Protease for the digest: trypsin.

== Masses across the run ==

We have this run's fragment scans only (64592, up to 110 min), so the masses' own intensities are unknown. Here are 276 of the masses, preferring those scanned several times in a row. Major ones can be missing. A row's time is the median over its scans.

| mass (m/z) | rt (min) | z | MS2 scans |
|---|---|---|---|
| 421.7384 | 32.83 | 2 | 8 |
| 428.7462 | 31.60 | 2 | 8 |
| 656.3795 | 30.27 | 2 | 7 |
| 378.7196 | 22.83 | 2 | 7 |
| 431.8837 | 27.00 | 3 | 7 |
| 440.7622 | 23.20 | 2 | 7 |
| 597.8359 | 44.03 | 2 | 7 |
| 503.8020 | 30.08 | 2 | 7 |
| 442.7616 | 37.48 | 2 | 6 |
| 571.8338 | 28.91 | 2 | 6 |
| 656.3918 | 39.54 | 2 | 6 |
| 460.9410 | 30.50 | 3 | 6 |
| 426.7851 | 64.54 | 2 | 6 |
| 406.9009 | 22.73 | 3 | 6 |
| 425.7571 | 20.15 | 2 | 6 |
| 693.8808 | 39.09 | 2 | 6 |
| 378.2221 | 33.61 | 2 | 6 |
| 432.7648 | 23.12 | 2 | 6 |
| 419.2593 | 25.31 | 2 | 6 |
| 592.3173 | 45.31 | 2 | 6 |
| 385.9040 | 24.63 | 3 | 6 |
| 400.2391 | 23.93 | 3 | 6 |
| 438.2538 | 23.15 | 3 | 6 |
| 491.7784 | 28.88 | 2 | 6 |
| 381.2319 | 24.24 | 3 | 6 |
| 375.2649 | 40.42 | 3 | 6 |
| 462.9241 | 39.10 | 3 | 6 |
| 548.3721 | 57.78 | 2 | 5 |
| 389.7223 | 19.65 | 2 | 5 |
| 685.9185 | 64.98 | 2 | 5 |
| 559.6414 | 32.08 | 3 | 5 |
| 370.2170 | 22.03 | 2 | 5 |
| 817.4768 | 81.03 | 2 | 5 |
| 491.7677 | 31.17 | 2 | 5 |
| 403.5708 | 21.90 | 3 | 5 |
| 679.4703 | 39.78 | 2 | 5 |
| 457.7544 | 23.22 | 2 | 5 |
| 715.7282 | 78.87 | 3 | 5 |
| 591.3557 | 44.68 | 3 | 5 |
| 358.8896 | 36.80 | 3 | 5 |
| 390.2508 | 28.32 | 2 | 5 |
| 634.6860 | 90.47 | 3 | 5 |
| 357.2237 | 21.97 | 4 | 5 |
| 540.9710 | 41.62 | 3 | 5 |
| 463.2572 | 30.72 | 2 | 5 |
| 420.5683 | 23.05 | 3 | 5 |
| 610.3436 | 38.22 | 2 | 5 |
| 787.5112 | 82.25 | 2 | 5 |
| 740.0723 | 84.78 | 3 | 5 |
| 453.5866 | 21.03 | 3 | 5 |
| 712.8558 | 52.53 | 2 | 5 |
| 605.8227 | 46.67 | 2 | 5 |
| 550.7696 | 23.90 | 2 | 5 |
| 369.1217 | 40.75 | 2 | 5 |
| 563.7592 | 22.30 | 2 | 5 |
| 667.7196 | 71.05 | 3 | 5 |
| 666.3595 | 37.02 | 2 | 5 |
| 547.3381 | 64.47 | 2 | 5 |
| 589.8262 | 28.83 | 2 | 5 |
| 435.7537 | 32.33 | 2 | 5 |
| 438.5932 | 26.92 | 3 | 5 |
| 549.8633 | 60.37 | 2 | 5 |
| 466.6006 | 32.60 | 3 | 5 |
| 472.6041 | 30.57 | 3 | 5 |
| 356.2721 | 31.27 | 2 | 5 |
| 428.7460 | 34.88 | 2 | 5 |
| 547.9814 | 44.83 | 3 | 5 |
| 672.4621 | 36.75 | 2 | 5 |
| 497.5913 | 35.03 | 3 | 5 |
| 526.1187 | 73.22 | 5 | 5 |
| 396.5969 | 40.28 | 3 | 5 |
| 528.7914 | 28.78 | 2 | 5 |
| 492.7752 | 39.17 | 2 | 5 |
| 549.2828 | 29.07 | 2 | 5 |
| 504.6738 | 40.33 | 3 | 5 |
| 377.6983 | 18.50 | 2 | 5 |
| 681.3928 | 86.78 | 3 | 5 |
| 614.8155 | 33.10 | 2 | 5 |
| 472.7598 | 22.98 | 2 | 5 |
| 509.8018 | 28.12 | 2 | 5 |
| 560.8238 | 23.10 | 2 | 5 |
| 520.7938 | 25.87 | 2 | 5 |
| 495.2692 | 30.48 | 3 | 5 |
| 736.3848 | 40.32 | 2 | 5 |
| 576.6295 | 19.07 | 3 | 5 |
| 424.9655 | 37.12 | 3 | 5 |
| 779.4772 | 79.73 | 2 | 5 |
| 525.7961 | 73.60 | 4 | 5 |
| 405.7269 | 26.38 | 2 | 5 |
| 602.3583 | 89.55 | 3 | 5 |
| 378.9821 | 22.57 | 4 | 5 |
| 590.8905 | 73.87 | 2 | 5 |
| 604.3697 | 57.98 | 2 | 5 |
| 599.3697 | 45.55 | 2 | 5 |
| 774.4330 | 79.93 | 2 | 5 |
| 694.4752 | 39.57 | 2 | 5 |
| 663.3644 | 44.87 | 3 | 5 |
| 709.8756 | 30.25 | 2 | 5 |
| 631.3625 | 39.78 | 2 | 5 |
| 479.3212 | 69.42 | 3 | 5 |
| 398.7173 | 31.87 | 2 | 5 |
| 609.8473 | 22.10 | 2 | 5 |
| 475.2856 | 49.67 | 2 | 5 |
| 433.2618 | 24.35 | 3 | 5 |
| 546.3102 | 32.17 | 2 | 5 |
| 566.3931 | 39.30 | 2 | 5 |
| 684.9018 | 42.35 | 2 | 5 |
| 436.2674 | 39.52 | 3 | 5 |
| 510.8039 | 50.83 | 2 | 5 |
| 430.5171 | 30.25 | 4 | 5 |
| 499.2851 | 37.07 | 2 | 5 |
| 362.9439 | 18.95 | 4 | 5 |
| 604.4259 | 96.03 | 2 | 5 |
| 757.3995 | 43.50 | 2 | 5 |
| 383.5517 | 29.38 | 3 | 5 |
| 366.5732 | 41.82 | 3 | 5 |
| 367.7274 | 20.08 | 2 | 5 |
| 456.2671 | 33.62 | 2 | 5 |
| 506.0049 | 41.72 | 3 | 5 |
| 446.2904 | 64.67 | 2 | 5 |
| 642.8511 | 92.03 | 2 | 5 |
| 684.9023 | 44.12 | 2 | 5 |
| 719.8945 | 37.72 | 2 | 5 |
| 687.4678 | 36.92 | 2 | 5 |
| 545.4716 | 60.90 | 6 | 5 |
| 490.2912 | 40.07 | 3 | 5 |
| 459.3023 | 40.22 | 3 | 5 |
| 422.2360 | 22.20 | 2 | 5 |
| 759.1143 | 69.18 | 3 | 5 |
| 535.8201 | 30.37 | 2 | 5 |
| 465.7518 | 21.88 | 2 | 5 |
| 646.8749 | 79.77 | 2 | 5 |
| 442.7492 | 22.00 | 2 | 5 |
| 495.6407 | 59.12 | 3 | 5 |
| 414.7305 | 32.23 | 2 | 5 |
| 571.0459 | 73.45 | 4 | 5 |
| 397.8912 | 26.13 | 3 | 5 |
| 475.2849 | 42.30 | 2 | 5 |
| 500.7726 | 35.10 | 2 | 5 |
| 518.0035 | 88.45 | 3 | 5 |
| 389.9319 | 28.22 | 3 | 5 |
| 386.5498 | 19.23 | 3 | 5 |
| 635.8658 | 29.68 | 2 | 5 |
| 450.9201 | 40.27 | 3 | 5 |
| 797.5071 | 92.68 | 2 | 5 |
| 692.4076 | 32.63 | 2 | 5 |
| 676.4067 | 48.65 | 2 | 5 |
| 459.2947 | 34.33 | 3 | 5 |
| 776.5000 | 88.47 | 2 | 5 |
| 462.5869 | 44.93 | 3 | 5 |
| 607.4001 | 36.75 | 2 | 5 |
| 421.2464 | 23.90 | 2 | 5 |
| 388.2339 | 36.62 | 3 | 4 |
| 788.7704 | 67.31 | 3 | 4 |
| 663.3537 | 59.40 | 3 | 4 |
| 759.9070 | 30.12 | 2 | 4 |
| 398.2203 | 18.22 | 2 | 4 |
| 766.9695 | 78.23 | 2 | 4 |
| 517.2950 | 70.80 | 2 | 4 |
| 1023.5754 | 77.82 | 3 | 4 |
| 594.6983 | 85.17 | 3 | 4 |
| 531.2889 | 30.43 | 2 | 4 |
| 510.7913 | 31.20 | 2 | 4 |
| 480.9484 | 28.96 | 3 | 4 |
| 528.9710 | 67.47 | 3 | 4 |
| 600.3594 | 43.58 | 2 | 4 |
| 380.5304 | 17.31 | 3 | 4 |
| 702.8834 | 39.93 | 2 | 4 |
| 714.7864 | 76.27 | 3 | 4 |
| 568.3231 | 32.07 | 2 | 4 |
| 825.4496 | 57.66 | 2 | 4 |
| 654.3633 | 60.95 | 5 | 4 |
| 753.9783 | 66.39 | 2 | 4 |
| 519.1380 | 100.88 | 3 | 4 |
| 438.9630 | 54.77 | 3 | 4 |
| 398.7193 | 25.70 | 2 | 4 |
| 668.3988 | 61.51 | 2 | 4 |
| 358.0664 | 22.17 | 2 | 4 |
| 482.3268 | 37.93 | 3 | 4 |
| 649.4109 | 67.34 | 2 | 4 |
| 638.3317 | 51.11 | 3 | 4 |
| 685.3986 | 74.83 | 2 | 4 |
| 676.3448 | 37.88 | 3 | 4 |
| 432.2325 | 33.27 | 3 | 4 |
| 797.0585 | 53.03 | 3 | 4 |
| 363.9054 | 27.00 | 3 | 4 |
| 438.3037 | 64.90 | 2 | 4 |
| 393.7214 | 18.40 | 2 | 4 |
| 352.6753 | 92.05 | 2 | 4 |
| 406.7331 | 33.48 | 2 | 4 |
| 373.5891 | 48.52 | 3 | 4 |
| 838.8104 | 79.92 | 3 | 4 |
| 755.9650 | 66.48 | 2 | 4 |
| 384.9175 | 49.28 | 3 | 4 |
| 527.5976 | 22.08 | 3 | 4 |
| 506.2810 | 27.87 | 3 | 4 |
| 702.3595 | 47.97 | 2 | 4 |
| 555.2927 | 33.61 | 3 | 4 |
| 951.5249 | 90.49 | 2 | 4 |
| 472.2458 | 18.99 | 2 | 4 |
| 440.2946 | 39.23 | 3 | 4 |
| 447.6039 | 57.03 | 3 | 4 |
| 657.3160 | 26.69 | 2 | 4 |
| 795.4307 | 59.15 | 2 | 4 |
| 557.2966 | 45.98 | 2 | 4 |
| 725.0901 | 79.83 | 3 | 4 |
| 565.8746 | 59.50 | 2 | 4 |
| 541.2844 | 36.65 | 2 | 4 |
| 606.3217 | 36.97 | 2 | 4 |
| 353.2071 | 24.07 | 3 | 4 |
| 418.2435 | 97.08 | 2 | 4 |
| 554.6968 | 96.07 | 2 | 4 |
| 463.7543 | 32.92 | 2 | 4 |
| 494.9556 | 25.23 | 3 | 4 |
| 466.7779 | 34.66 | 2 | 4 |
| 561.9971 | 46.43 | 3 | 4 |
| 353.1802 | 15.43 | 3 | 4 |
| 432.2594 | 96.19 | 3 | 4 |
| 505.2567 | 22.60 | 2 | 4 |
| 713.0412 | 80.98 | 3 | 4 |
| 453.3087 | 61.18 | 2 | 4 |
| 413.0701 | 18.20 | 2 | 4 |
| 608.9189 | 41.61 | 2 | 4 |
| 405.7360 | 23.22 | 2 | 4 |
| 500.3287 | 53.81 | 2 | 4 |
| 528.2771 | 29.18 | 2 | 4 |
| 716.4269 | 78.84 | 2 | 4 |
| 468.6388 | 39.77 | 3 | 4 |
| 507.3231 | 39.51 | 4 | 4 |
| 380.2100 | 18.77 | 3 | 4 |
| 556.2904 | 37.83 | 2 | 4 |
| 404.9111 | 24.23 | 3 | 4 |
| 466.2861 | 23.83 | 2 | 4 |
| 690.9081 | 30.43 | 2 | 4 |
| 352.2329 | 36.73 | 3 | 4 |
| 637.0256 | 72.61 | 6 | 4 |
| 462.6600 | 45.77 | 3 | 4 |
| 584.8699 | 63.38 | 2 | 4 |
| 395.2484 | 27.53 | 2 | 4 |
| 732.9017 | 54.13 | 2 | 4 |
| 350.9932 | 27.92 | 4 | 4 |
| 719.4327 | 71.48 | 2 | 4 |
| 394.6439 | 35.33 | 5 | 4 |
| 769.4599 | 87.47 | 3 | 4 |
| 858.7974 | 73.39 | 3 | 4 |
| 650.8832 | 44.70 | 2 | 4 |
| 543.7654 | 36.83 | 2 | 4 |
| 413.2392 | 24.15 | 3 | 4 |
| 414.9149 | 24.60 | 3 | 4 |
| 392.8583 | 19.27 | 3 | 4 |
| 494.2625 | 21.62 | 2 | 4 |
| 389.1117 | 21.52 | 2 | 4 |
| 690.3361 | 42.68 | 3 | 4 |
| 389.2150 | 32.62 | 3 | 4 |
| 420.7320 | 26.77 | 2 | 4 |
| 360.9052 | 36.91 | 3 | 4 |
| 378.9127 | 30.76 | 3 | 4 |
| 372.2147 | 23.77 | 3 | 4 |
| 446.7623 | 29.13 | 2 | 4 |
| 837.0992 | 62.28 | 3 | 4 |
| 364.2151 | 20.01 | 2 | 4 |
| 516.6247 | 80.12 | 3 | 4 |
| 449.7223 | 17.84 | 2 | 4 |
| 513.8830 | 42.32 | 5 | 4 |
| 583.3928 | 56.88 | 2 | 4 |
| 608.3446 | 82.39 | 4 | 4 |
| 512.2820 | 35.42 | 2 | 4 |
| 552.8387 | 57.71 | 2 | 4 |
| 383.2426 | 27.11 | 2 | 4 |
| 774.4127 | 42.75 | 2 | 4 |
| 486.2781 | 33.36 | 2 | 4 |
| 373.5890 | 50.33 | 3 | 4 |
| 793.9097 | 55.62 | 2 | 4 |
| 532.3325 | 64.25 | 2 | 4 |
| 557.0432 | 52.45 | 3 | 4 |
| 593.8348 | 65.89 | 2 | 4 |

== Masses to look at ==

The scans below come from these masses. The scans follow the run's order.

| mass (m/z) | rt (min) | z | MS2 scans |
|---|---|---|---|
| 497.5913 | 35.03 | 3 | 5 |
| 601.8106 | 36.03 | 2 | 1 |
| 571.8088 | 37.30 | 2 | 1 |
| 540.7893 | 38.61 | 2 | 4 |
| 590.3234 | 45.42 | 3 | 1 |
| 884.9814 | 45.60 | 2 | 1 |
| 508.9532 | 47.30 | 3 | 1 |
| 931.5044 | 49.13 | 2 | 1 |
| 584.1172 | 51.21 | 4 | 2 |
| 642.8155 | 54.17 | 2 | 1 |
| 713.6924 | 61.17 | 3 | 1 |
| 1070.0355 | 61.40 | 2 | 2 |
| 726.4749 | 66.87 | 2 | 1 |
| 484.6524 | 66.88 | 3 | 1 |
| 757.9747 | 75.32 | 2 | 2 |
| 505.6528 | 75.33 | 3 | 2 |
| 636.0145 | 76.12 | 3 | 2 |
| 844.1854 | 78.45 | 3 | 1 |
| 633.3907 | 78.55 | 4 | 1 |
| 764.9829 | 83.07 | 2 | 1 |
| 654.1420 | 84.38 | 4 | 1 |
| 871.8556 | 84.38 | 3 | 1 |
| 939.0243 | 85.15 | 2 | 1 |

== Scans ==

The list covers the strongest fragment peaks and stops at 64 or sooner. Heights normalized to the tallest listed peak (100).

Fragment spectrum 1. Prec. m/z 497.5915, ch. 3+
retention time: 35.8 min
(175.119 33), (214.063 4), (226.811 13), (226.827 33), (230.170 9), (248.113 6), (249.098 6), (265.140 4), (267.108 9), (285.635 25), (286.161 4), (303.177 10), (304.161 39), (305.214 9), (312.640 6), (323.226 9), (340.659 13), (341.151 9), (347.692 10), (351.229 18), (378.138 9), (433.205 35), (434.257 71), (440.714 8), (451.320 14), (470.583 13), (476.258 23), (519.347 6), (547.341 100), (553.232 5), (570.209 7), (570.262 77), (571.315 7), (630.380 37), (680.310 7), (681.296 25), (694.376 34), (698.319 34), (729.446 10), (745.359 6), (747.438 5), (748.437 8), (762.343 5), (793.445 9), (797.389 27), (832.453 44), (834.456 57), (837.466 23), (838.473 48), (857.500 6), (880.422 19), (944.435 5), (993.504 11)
Possible peptides: {"[TMTpro]-ELM[Oxidation]VQHEER": 0.99}
Peaks accounted for: 547.341 = b2, 570.262 = y4, 434.257 = b1, 304.161 = y2, 630.380 = b3-CH4SO, 433.205 = y3, 698.319 = y5, 694.376 = b3, 175.119 = y1, 797.389 = y6, 681.296 = y5-NH3, 285.635 = y4²⁺, 476.258 = precursor-CH4SO³⁺, 880.422 = y7-CH4SO, 340.659 = y5-H2O²⁺, 993.504 = y8-CH4SO, 729.446 = b4-CH4SO, 341.151 = y5-NH3²⁺, 267.108 = int(HE), 305.214 = whole tag, 793.445 = b4, 680.310 = y5-H2O, 519.347 = a2, 249.098 = int(HE-H2O), 857.500 = b5-CH4SO, 553.232 = y4-NH3

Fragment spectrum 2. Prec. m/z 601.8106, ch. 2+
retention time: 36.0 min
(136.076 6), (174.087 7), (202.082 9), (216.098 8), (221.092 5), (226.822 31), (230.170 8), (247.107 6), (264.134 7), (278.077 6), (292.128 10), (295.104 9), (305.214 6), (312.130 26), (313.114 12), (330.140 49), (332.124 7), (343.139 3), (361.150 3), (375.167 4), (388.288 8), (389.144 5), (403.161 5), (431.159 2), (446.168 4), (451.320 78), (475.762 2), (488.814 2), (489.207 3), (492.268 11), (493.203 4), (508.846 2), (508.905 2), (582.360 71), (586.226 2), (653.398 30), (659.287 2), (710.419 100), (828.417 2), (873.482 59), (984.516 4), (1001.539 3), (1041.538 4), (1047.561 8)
Possible peptides: {"NSQYGAMK[TMTpro]": 0.99}
Peaks accounted for: 710.419 = y4, 451.320 = y1, 582.360 = y2, 873.482 = y5, 330.140 = b3, 653.398 = y3, 312.130 = b3-H2O, 313.114 = b3-NH3, 292.128 = int(QY), 202.082 = b2, 216.098 = int(SQ), 264.134 = int(QY-CO), 174.087 = a2, 305.214 = whole tag, 136.076 = imm. Y, 221.092 = int(YG), 984.516 = y6-NH3, 493.203 = b4, 1001.539 = y6

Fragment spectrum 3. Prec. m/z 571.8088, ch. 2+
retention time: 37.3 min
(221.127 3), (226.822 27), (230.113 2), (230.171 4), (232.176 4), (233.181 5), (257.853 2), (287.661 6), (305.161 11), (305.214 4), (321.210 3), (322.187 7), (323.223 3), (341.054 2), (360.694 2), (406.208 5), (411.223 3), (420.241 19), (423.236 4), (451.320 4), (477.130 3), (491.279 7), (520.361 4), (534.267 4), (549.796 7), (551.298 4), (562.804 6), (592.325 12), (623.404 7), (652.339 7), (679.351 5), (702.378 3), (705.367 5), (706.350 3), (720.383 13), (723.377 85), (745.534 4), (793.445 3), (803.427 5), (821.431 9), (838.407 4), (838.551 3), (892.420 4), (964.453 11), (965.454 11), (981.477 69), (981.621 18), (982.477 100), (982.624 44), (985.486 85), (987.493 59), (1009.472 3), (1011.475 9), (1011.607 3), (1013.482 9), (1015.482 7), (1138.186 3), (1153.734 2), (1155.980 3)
Possible peptides: {"[TMTpro]-DATQTFR": 0.99}
Peaks accounted for: 723.377 = y6, 420.241 = b1, 720.383 = b4, 592.325 = b3, 305.161 = y2-NH3, 821.431 = b5, 652.339 = y5, 322.187 = y2, 491.279 = b2, 562.804 = precursor-H2O²⁺, 803.427 = b5-H2O, 406.208 = y3-NH3, 705.367 = y6-H2O, 551.298 = y4, 534.267 = y4-NH3, 423.236 = y3, 305.214 = whole tag, 702.378 = b4-H2O, 706.350 = y6-NH3

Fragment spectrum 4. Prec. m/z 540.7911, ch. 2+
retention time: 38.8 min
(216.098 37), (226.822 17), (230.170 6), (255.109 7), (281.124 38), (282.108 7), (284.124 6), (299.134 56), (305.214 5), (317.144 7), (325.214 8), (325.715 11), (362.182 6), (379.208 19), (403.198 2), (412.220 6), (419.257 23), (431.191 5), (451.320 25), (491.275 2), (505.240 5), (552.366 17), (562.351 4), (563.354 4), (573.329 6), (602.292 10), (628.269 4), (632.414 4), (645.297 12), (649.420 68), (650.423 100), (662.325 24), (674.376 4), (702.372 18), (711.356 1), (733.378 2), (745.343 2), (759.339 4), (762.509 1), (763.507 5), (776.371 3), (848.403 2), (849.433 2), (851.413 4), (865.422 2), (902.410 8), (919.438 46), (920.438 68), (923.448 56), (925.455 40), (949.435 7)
Possible peptides: none found

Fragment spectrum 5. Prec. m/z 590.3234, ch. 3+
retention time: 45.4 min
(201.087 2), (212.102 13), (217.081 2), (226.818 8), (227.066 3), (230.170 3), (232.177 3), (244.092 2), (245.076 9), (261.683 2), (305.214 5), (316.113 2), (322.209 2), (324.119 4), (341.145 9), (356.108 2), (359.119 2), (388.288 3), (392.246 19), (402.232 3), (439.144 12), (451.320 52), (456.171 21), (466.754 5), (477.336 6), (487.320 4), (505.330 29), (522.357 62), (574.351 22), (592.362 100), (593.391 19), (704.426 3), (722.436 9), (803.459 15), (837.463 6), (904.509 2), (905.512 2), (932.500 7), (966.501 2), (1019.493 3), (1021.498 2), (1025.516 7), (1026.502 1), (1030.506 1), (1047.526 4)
Possible peptides: {"[TMTpro]-SISPNEDEAAK[TMTpro]": 0.99}
Peaks accounted for: 592.362 = b3, 522.357 = y2, 451.320 = y1, 505.330 = b2, 574.351 = b3-H2O, 456.171 = int(PNED), 593.391 = y3, 392.246 = b1, 803.459 = b5, 212.102 = int(PN), 245.076 = int(ED), 341.145 = int(PNE), 722.436 = y4, 932.500 = b6, 837.463 = y5, 477.336 = a2, 305.214 = whole tag, 1047.526 = b7, 487.320 = b2-H2O, 704.426 = y4-H2O, 227.066 = int(ED-H2O), 201.087 = int(EA), 217.081 = int(ED-CO), 316.113 = int(DEA), 244.092 = int(NE), 359.119 = int(NED), 905.512 = a6 iso1, 261.683 = y2²⁺, 904.509 = a6, 966.501 = y6, 1030.506 = b7-NH3

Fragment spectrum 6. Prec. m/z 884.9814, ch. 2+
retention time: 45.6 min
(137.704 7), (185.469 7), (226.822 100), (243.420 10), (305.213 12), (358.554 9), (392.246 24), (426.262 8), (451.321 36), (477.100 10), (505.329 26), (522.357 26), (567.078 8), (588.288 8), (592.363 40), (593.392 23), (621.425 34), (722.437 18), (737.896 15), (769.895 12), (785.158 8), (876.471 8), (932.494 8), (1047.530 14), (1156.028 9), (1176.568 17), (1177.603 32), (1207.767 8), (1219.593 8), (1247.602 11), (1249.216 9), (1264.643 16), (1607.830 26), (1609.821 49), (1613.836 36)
Same neutral mass as scan 5, at another charge and at about the same time. Shared peaks include scan 5's b2, b3, b6, b7, y1, y2, y3 and y4.
Possible peptides: {"[TMTpro]-SISPNEDEAAK[TMTpro]": 0.99}
Peaks accounted for: 592.363 = b3, 451.321 = y1, 1177.603 = y8, 505.329 = b2, 522.357 = y2, 392.246 = b1, 593.392 = y3, 722.437 = y4, 1176.568 = b8, 1264.643 = y9, 1047.530 = b7, 305.213 = whole tag, 1247.602 = b9, 876.471 = precursor-NH3²⁺, 932.494 = b6

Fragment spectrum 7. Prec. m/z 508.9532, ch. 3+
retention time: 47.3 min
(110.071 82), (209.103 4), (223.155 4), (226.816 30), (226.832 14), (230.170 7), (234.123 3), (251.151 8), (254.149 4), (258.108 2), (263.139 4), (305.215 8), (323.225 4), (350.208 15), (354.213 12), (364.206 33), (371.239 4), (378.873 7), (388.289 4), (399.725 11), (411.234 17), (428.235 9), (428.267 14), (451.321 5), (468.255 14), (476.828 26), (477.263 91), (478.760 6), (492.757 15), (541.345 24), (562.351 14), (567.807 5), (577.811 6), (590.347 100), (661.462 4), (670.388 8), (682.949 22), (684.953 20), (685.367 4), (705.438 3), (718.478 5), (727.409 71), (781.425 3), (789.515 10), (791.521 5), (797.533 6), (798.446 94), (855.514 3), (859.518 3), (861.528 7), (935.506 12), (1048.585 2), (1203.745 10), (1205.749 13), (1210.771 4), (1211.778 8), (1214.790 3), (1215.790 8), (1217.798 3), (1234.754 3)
Possible peptides: {"[TMTpro]-GDLHAGEIGPVR": 0.99}
Peaks accounted for: 590.347 = b3, 798.446 = b5, 477.263 = b2, 110.071 = imm. H, 727.409 = b4, 364.206 = b4²⁺, 541.345 = y5, 411.234 = y4-NH3, 492.757 = b7²⁺, 468.255 = y9²⁺, 562.351 = a3, 354.213 = y3-NH3, 935.506 = y9, 399.725 = b5²⁺, 428.235 = b6²⁺, 670.388 = y6, 251.151 = int(LH), 305.215 = whole tag, 577.811 = b9²⁺, 209.103 = int(HA), 371.239 = y3, 223.155 = int(LH-CO), 254.149 = int(GPV), 781.425 = y8-NH3, 258.108 = int(AGE), 1048.585 = y10

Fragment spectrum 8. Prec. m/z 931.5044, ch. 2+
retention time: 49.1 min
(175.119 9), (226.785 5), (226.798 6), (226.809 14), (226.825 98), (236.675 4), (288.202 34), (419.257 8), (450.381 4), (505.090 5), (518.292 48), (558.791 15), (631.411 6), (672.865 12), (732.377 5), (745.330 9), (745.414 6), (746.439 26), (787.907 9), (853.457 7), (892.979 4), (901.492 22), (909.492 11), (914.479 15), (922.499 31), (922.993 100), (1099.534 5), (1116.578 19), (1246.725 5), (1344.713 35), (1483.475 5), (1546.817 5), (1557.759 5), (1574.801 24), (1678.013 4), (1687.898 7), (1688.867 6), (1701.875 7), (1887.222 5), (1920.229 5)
Possible peptides: {"[TMTpro]-NLVDNNRVDTEIR": 0.99}
Peaks accounted for: 922.993 = precursor-NH3²⁺, 518.292 = y4, 1344.713 = b9, 288.202 = y2, 922.499 = precursor-H2O²⁺, 746.439 = b4, 1574.801 = b11, 1116.578 = y9, 558.791 = y9²⁺, 672.865 = b9²⁺, 175.119 = y1, 787.907 = b11²⁺, 419.257 = b1, 1687.898 = b12, 631.411 = b3, 1099.534 = y9-NH3, 1557.759 = b11-NH3, 1546.817 = a11, 732.377 = y6

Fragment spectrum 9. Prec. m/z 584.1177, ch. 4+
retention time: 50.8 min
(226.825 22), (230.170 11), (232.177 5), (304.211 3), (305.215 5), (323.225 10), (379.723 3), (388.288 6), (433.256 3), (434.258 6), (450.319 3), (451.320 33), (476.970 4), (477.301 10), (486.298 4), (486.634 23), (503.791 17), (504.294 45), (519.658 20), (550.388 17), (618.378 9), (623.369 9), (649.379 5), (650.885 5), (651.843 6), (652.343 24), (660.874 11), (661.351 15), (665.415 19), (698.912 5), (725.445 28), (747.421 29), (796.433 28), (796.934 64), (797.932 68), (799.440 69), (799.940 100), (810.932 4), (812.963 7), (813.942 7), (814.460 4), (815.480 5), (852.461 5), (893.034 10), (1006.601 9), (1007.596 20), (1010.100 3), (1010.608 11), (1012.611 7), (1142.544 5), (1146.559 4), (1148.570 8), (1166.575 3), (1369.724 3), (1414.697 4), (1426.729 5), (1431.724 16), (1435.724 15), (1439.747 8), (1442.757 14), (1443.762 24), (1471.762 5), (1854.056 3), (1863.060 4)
Possible peptides: none found

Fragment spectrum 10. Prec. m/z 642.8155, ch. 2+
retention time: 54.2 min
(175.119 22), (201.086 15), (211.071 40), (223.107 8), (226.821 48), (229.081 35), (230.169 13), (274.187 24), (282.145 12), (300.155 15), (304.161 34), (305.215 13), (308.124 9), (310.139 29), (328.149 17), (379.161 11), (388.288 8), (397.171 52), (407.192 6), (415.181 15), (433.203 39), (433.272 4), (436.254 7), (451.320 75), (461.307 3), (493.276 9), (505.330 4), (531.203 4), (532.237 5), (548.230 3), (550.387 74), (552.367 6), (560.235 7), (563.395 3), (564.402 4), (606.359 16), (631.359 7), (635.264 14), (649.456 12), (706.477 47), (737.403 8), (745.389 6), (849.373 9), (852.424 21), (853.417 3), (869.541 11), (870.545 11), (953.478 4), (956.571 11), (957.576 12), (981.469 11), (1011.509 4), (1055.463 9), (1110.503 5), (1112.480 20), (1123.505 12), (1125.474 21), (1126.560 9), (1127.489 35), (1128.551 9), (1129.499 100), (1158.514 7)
Possible peptides: {"[TMTpro]-MGIMDEER": 0.99}
Peaks accounted for: 433.203 = y3, 304.161 = y2, 175.119 = y1, 852.424 = b5, 606.359 = b3, 305.215 = whole tag, 981.469 = b6, 493.276 = b2, 849.373 = y7, 737.403 = b4, 436.254 = b1, 1110.503 = b7, 953.478 = a6, 531.203 = y4-NH3, 548.230 = y4

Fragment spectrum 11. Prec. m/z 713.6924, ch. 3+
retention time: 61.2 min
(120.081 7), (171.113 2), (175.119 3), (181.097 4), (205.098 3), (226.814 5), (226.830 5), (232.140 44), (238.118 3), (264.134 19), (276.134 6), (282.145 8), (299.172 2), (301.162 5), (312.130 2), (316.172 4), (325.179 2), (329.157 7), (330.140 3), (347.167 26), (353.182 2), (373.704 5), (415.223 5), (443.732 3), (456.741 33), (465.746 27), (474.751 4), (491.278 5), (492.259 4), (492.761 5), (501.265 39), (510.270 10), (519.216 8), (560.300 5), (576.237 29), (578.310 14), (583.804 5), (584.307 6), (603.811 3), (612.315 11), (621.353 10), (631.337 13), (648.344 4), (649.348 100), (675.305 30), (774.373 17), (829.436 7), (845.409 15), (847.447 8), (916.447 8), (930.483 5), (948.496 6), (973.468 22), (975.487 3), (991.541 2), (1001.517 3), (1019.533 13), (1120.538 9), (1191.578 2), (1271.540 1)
Possible peptides: {"[TMTpro]-GESAPTTAFGAAVVGGDN[Deamidated]GR": 0.99}
Peaks accounted for: 649.348 = b4, 232.140 = y2, 675.305 = y7, 576.237 = y6, 347.167 = y3, 973.468 = y11, 774.373 = y8, 845.409 = y9, 578.310 = b3, 631.337 = b4-H2O, 1019.533 = b8, 621.353 = a4, 1120.538 = y12, 519.216 = y5, 847.447 = b6, 916.447 = y10, 120.081 = imm. F, 329.157 = y3-H2O, 829.436 = b6-H2O, 276.134 = int(AFG), 948.496 = b7, 930.483 = b7-H2O, 491.278 = b2, 560.300 = b3-H2O, 175.119 = y1, 330.140 = y3-NH3, 1001.517 = b8-H2O, 205.098 = int(FG), 171.113 = int(AV), 299.172 = int(GAAV), 1191.578 = y13, 991.541 = a8

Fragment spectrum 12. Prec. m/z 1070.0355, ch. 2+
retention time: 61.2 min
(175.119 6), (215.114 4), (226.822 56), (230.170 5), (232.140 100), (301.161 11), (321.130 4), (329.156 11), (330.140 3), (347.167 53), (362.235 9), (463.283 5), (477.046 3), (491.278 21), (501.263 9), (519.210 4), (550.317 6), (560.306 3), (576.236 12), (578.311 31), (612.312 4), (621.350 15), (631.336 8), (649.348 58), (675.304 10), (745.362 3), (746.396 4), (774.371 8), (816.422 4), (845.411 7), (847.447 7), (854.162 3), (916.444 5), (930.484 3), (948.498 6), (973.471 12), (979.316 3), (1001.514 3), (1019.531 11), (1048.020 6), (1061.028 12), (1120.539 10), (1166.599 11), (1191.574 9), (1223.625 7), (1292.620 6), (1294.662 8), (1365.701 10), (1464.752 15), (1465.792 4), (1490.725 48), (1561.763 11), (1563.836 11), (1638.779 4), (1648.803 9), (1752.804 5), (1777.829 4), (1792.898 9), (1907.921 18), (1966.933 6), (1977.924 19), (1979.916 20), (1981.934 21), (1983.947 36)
The same neutral mass as scan 11, in a different charge state and at about the same time. The peaks in common include that scan's y6, y7, y8, y9, y10, y11, y12 and y13.
Possible peptides: {"[TMTpro]-GESAPTTAFGAAVVGGDN[Deamidated]GR": 0.99}
Peaks accounted for: 232.140 = y2, 649.348 = b4, 347.167 = y3, 1490.725 = y16, 578.311 = b3, 491.278 = b2, 1907.921 = b18, 1464.752 = b13, 621.350 = a4, 973.471 = y11, 576.236 = y6, 1061.028 = precursor-H2O²⁺, 1166.599 = b9, 329.156 = y3-H2O, 1561.763 = y17, 1019.531 = b8, 1563.836 = b14, 1120.539 = y12, 675.304 = y7, 1365.701 = b12, 1191.574 = y13, 362.235 = b1, 1792.898 = b17, 1648.803 = y18, 1294.662 = b11, 631.336 = b4-H2O, 774.371 = y8, 1223.625 = b10, 847.447 = b6, 845.411 = y9, 1292.620 = y14, 550.317 = a3, 175.119 = y1, 948.498 = b7, 916.444 = y10, 463.283 = a2, 746.396 = b5, 519.210 = y5, 1777.829 = y19, 215.114 = y2-NH3, 330.140 = y3-NH3, 1001.514 = b8-H2O, 560.306 = b3-H2O, 930.484 = b7-H2O

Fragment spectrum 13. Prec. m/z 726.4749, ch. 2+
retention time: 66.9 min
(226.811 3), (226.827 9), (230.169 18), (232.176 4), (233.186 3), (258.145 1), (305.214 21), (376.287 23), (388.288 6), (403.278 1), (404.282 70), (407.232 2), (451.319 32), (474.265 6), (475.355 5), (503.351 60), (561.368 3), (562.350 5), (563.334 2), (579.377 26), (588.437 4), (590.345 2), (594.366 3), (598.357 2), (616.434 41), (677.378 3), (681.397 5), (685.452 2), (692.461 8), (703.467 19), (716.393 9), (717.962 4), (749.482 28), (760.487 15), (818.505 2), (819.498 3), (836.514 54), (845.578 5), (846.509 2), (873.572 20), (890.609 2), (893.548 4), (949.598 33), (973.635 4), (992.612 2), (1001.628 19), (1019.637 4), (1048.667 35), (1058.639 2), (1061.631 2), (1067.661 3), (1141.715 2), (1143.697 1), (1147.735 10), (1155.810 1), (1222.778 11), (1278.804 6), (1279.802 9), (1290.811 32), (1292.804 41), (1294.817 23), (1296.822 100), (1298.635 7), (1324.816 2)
Possible peptides: {"[TMTpro]-VVISGLQK[TMTpro]": 0.99}
Peaks accounted for: 404.282 = b1, 503.351 = b2, 836.514 = y5, 616.434 = b3, 1048.667 = y7, 949.598 = y6, 451.319 = y1, 749.482 = y4, 579.377 = y2, 376.287 = a1, 305.214 = whole tag, 873.572 = b6, 1001.628 = b7, 703.467 = b4, 760.487 = b5, 692.461 = y3, 845.578 = a6, 562.350 = y2-NH3, 475.355 = a2, 717.962 = precursor-NH3²⁺, 588.437 = a3, 973.635 = a7, 561.368 = y2-H2O, 818.505 = y5-H2O, 685.452 = b4-H2O, 258.145 = int(ISG)

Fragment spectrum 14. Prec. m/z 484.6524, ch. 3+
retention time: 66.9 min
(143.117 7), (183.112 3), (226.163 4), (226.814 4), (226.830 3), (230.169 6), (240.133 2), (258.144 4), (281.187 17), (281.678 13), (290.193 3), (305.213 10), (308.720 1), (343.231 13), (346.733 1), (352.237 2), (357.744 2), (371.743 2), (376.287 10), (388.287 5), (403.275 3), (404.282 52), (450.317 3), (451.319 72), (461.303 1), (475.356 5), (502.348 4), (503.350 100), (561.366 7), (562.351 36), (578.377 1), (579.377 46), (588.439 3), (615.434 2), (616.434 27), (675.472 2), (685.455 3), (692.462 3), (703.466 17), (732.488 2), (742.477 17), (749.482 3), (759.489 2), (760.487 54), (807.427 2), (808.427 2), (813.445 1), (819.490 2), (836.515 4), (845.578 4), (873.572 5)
Same neutral mass as scan 13, in a different charge state and at about the same time. The peaks in common include that scan's b4, b5, b6, y1, y2, y3, y4 and y5.
Possible peptides: {"[TMTpro]-VVISGLQK[TMTpro]": 0.99}
Peaks accounted for: 503.350 = b2, 451.319 = y1, 760.487 = b5, 404.282 = b1, 579.377 = y2, 562.351 = y2-NH3, 616.434 = b3, 703.466 = b4, 742.477 = b5-H2O, 281.678 = y2-NH3²⁺, 305.213 = whole tag, 376.287 = a1, 561.366 = y2-H2O, 873.572 = b6, 475.356 = a2, 836.515 = y5, 226.163 = y1²⁺, 845.578 = a6, 258.144 = int(ISG), 749.482 = y4, 588.439 = a3, 685.455 = b4-H2O, 290.193 = y2²⁺, 692.462 = y3, 240.133 = int(ISG-H2O), 732.488 = a5, 675.472 = a4, 819.490 = y5-NH3, 346.733 = y3²⁺

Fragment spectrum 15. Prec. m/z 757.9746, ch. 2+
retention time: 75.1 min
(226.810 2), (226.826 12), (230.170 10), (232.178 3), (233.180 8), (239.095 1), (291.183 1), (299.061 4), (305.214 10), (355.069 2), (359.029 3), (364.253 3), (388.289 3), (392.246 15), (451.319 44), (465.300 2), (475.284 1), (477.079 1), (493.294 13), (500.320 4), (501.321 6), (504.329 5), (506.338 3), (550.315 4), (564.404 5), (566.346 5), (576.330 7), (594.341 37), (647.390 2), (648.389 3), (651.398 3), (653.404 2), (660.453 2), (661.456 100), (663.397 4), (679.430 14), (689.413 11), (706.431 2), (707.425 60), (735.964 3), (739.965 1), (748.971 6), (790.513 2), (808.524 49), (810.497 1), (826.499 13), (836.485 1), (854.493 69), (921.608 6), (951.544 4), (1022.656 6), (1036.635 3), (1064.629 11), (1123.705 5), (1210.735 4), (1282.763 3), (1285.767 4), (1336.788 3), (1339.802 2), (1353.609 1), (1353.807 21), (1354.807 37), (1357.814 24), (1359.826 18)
Possible peptides: {"[TMTpro]-STTIFPIK[TMTpro]": 0.99}
Peaks accounted for: 661.456 = y3, 854.493 = b5, 707.425 = b4, 808.524 = y4, 451.319 = y1, 594.341 = b3, 392.246 = b1, 679.430 = a4, 826.499 = a5, 493.294 = b2, 1064.629 = b7, 689.413 = b4-H2O, 305.214 = whole tag, 576.330 = b3-H2O, 921.608 = y5, 748.971 = precursor-H2O²⁺, 1022.656 = y6, 566.346 = a3, 564.404 = y2, 1123.705 = y7, 951.544 = b6, 1036.635 = a7, 364.253 = a1, 465.300 = a2, 790.513 = y4-H2O, 475.284 = b2-H2O, 836.485 = b5-H2O

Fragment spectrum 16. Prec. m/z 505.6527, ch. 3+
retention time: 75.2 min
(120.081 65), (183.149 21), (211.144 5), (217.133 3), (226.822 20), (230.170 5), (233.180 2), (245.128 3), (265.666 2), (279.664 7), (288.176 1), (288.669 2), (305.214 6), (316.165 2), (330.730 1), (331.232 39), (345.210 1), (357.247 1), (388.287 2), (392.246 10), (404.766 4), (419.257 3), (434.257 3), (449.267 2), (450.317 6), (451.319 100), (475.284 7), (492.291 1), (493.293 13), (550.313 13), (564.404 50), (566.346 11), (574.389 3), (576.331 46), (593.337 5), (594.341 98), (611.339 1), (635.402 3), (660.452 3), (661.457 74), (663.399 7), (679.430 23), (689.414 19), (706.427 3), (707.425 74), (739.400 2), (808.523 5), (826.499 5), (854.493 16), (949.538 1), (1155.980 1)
Same neutral mass as scan 15, at another charge and at about the same time. Shared peaks include scan 15's b2, b3, b4, b5, y1, y2, y3 and y4.
Possible peptides: {"[TMTpro]-STTIFPIK[TMTpro]": 0.99}
Peaks accounted for: 451.319 = y1, 594.341 = b3, 661.457 = y3, 707.425 = b4, 120.081 = imm. F, 564.404 = y2, 576.331 = b3-H2O, 331.232 = y3²⁺, 679.430 = a4, 183.149 = int(PI-CO), 689.414 = b4-H2O, 854.493 = b5, 493.293 = b2, 566.346 = a3, 392.246 = b1, 475.284 = b2-H2O, 305.214 = whole tag, 826.499 = a5, 808.523 = y4, 211.144 = int(PI), 404.766 = y4²⁺, 217.133 = int(FP-CO), 245.128 = int(FP)

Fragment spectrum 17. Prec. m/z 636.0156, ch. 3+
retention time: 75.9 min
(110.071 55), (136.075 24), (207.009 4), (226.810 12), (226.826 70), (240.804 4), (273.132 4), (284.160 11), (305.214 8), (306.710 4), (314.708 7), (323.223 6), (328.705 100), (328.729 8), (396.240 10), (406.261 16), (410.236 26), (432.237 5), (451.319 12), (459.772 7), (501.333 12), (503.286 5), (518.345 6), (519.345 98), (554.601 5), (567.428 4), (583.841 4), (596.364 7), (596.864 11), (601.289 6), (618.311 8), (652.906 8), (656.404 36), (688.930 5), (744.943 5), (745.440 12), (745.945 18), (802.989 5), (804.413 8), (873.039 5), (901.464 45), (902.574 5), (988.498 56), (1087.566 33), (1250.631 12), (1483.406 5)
Possible peptides: {"[TMTpro]-TIHYVSPSVWAWR": 0.99}
Peaks accounted for: 328.705 = b3²⁺, 519.345 = b2, 988.498 = y8, 110.071 = imm. H, 901.464 = y7, 656.404 = b3, 1087.566 = y9, 410.236 = b4²⁺, 136.075 = imm. Y, 406.261 = b1, 1250.631 = y10, 501.333 = b2-H2O, 284.160 = int(VSP), 618.311 = y4, 804.413 = y6, 305.214 = whole tag, 459.772 = b5²⁺, 601.289 = y4-NH3, 503.286 = b6²⁺, 432.237 = y3

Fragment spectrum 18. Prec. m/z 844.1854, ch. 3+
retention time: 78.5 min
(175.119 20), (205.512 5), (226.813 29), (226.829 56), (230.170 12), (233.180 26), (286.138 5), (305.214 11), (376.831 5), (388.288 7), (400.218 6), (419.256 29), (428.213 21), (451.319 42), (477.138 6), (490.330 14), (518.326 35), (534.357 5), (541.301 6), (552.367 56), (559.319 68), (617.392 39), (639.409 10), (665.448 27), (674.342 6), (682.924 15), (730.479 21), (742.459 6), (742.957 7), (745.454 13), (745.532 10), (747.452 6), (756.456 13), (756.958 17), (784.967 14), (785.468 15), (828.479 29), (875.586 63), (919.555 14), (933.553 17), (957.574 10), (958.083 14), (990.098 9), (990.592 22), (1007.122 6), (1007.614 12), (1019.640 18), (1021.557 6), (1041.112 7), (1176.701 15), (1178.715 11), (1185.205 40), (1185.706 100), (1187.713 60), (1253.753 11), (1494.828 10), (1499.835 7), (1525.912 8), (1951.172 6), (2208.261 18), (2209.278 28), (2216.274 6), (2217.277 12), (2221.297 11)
Possible peptides: {"[TMTpro]-NVVIDK[TMTpro]SFGSPLITK[TMTpro]": 0.99}
Peaks accounted for: 875.586 = y5, 552.367 = y2, 451.319 = y1, 617.392 = b3, 518.326 = b2, 828.479 = b10²⁺, 419.256 = b1, 665.448 = y3, 730.479 = b4, 1019.640 = y7, 933.553 = b12²⁺, 756.958 = b8²⁺ iso1, 682.924 = b7²⁺, 785.468 = b9²⁺ iso1, 958.083 = y12²⁺ iso1, 784.967 = b9²⁺, 490.330 = a2, 756.456 = b8²⁺, 1253.753 = y9, 305.214 = whole tag, 957.574 = y12²⁺, 639.409 = b6²⁺, 990.098 = b13²⁺, 747.452 = b8-H2O²⁺, 1007.122 = y13²⁺, 534.357 = y2-H2O

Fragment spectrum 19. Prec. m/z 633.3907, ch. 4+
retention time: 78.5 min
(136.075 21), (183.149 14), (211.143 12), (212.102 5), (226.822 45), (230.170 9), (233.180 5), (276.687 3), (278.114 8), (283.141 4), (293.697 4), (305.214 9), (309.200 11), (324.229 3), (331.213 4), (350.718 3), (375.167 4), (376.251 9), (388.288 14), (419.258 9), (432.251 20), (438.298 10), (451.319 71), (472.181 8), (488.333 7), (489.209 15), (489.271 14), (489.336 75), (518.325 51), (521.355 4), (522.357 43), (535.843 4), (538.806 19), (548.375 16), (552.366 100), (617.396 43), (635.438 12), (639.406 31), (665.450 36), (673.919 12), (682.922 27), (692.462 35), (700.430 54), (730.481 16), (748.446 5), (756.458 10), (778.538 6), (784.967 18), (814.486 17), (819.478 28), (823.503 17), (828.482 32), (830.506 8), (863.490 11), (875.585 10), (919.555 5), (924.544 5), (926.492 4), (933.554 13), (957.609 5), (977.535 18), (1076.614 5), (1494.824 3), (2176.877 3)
The same neutral mass as scan 18, at another charge and at about the same time. Recurring here: scan 18's b8²⁺, b9²⁺, b10²⁺, b12²⁺, y1, y2, y3 and y5.
Possible peptides: {"[TMTpro]-NVVIDK[TMTpro]SFGSPLITK[TMTpro]": 0.99}
Peaks accounted for: 552.366 = y2, 451.319 = y1, 518.325 = b2, 617.396 = b3, 665.450 = y3, 828.482 = b10²⁺, 639.406 = b6²⁺, 819.478 = b10-H2O²⁺, 682.922 = b7²⁺, 784.967 = b9²⁺, 730.481 = b4, 183.149 = int(PL-CO), 933.554 = b12²⁺, 673.919 = b7-H2O²⁺, 211.143 = int(PL), 438.298 = y5²⁺, 756.458 = b8²⁺, 875.585 = y5, 305.214 = whole tag, 419.258 = b1, 778.538 = y4, 748.446 = int(IDK[TMTpro]S), 924.544 = b12-H2O²⁺, 276.687 = y2²⁺, 324.229 = int(PLI)
Apparently also in the isolation window: [TMTpro]-AIPNYNVMGLAK[TMTpro] (3+, m/z 633.71): 489.336 = b2, 522.357 = y2, 635.438 = y3, 692.462 = y4, 700.430 = b4, 823.503 = y5, 863.490 = b5, 977.535 = b6

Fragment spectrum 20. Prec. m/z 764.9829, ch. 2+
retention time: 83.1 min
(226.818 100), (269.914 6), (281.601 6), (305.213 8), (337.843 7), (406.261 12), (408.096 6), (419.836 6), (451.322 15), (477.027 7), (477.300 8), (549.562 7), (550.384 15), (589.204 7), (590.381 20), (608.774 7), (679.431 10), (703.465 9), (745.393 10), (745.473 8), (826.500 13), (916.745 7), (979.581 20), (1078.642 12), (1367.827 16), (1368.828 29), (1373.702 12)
Possible peptides: {"[TMTpro]-TALLFEVK[TMTpro]": 0.99}
Peaks accounted for: 979.581 = b6, 590.381 = b3, 451.322 = y1, 550.384 = y2, 826.500 = y4, 406.261 = b1, 1078.642 = b7, 679.431 = y3, 703.465 = b4, 477.300 = b2, 305.213 = whole tag

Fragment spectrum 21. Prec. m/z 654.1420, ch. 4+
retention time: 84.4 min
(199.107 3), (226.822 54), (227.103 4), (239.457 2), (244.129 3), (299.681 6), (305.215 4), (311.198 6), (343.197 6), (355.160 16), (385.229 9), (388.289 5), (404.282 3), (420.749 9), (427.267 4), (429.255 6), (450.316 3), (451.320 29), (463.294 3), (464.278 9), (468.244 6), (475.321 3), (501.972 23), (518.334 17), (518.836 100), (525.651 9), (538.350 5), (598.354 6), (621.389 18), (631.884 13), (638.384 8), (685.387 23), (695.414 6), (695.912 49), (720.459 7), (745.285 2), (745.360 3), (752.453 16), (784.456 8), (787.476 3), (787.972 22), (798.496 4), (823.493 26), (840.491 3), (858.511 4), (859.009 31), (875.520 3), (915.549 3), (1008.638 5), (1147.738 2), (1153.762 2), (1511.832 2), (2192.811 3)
Possible peptides: {"[TMTpro]-GELK[TMTpro]PEQLAAALVSM[Oxidation]K[TMTpro]": 0.99}
Peaks accounted for: 518.836 = b4²⁺, 695.912 = b7²⁺, 859.009 = b11²⁺, 451.320 = y1, 823.493 = b10²⁺, 685.387 = y3, 787.972 = b9²⁺, 621.389 = y3-CH4SO, 355.160 = int(PEQ), 752.453 = b8²⁺, 631.884 = b6²⁺, 784.456 = y4, 720.459 = y4-CH4SO, 311.198 = y3-CH4SO²⁺, 598.354 = y2, 299.681 = y2²⁺, 468.244 = int(PEQL), 343.197 = y3²⁺, 227.103 = int(PE), 305.215 = whole tag, 915.549 = b12²⁺, 199.107 = int(PE-CO)

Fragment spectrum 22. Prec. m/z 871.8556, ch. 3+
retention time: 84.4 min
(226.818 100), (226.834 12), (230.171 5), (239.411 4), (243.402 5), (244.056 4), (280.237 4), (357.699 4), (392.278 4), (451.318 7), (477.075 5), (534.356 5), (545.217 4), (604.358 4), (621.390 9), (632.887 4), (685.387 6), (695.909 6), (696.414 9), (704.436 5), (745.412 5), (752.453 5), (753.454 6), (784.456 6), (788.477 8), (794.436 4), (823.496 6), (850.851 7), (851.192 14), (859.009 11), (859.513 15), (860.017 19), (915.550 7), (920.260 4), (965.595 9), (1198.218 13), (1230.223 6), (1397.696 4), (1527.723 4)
Same neutral mass as scan 21, at another charge and at about the same time. Recurring here: that scan's b7²⁺, b8²⁺, b10²⁺, b11²⁺, b12²⁺, y1, y3 and y4.
Possible peptides: {"[TMTpro]-GELK[TMTpro]PEQLAAALVSM[Oxidation]K[TMTpro]": 0.99}
Peaks accounted for: 860.017 = b11²⁺ iso2, 859.513 = b11²⁺ iso1, 859.009 = b11²⁺, 696.414 = b7²⁺ iso1, 621.390 = y3-CH4SO, 915.550 = b12²⁺, 451.318 = y1, 784.456 = y4, 685.387 = y3, 695.909 = b7²⁺, 823.496 = b10²⁺, 752.453 = b8²⁺, 534.356 = y2-CH4SO, 604.358 = b3

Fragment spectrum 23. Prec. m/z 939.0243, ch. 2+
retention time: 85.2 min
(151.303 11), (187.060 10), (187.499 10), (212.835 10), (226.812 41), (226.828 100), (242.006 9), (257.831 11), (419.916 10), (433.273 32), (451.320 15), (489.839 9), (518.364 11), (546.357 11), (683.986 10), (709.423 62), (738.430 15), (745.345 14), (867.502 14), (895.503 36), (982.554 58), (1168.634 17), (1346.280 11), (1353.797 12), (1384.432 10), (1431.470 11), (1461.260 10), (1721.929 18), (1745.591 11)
Possible peptides: {"[TMTpro]-QLYWPFTGEK[TMTpro]": 0.45, "[TMTpro]-QIYWPFTGEK[TMTpro]": 0.45}
Peaks accounted for (first sequence): 709.423 = b3, 982.554 = y6, 895.503 = b4, 433.273 = b1, 1168.634 = y7, 451.320 = y1, 738.430 = y4, 867.502 = a4, 546.357 = b2, 518.364 = a2

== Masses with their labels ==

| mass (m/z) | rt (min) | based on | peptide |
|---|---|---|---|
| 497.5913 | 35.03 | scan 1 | [TMTpro]-ELM[Oxidation]VQHEER |
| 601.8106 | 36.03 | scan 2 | NSQYGAMK[TMTpro] |
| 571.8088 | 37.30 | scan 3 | [TMTpro]-DATQTFR |
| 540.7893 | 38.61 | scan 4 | unknown |
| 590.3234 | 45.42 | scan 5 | [TMTpro]-SISPNEDEAAK[TMTpro] |
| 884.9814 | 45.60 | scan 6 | [TMTpro]-SISPNEDEAAK[TMTpro] |
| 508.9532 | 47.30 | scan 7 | [TMTpro]-GDLHAGEIGPVR |
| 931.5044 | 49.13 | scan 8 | [TMTpro]-NLVDNNRVDTEIR |
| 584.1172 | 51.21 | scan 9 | unknown |
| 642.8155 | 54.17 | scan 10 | [TMTpro]-MGIMDEER |
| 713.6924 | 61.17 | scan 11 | [TMTpro]-GESAPTTAFGAAVVGGDN[Deamidated]GR |
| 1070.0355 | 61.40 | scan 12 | [TMTpro]-GESAPTTAFGAAVVGGDN[Deamidated]GR |
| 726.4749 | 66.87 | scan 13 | [TMTpro]-VVISGLQK[TMTpro] |
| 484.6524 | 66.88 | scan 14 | [TMTpro]-VVISGLQK[TMTpro] |
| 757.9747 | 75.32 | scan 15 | [TMTpro]-STTIFPIK[TMTpro] |
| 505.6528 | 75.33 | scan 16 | [TMTpro]-STTIFPIK[TMTpro] |
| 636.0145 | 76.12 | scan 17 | [TMTpro]-TIHYVSPSVWAWR |
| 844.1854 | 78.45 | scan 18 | [TMTpro]-NVVIDK[TMTpro]SFGSPLITK[TMTpro] |
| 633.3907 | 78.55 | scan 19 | [TMTpro]-NVVIDK[TMTpro]SFGSPLITK[TMTpro] |
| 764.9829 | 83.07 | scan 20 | [TMTpro]-TALLFEVK[TMTpro] |
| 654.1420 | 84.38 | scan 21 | [TMTpro]-GELK[TMTpro]PEQLAAALVSM[Oxidation]K[TMTpro] |
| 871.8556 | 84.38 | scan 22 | [TMTpro]-GELK[TMTpro]PEQLAAALVSM[Oxidation]K[TMTpro] |
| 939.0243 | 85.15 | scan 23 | [TMTpro]-QLYWPFTGEK[TMTpro] (I or L uncertain) |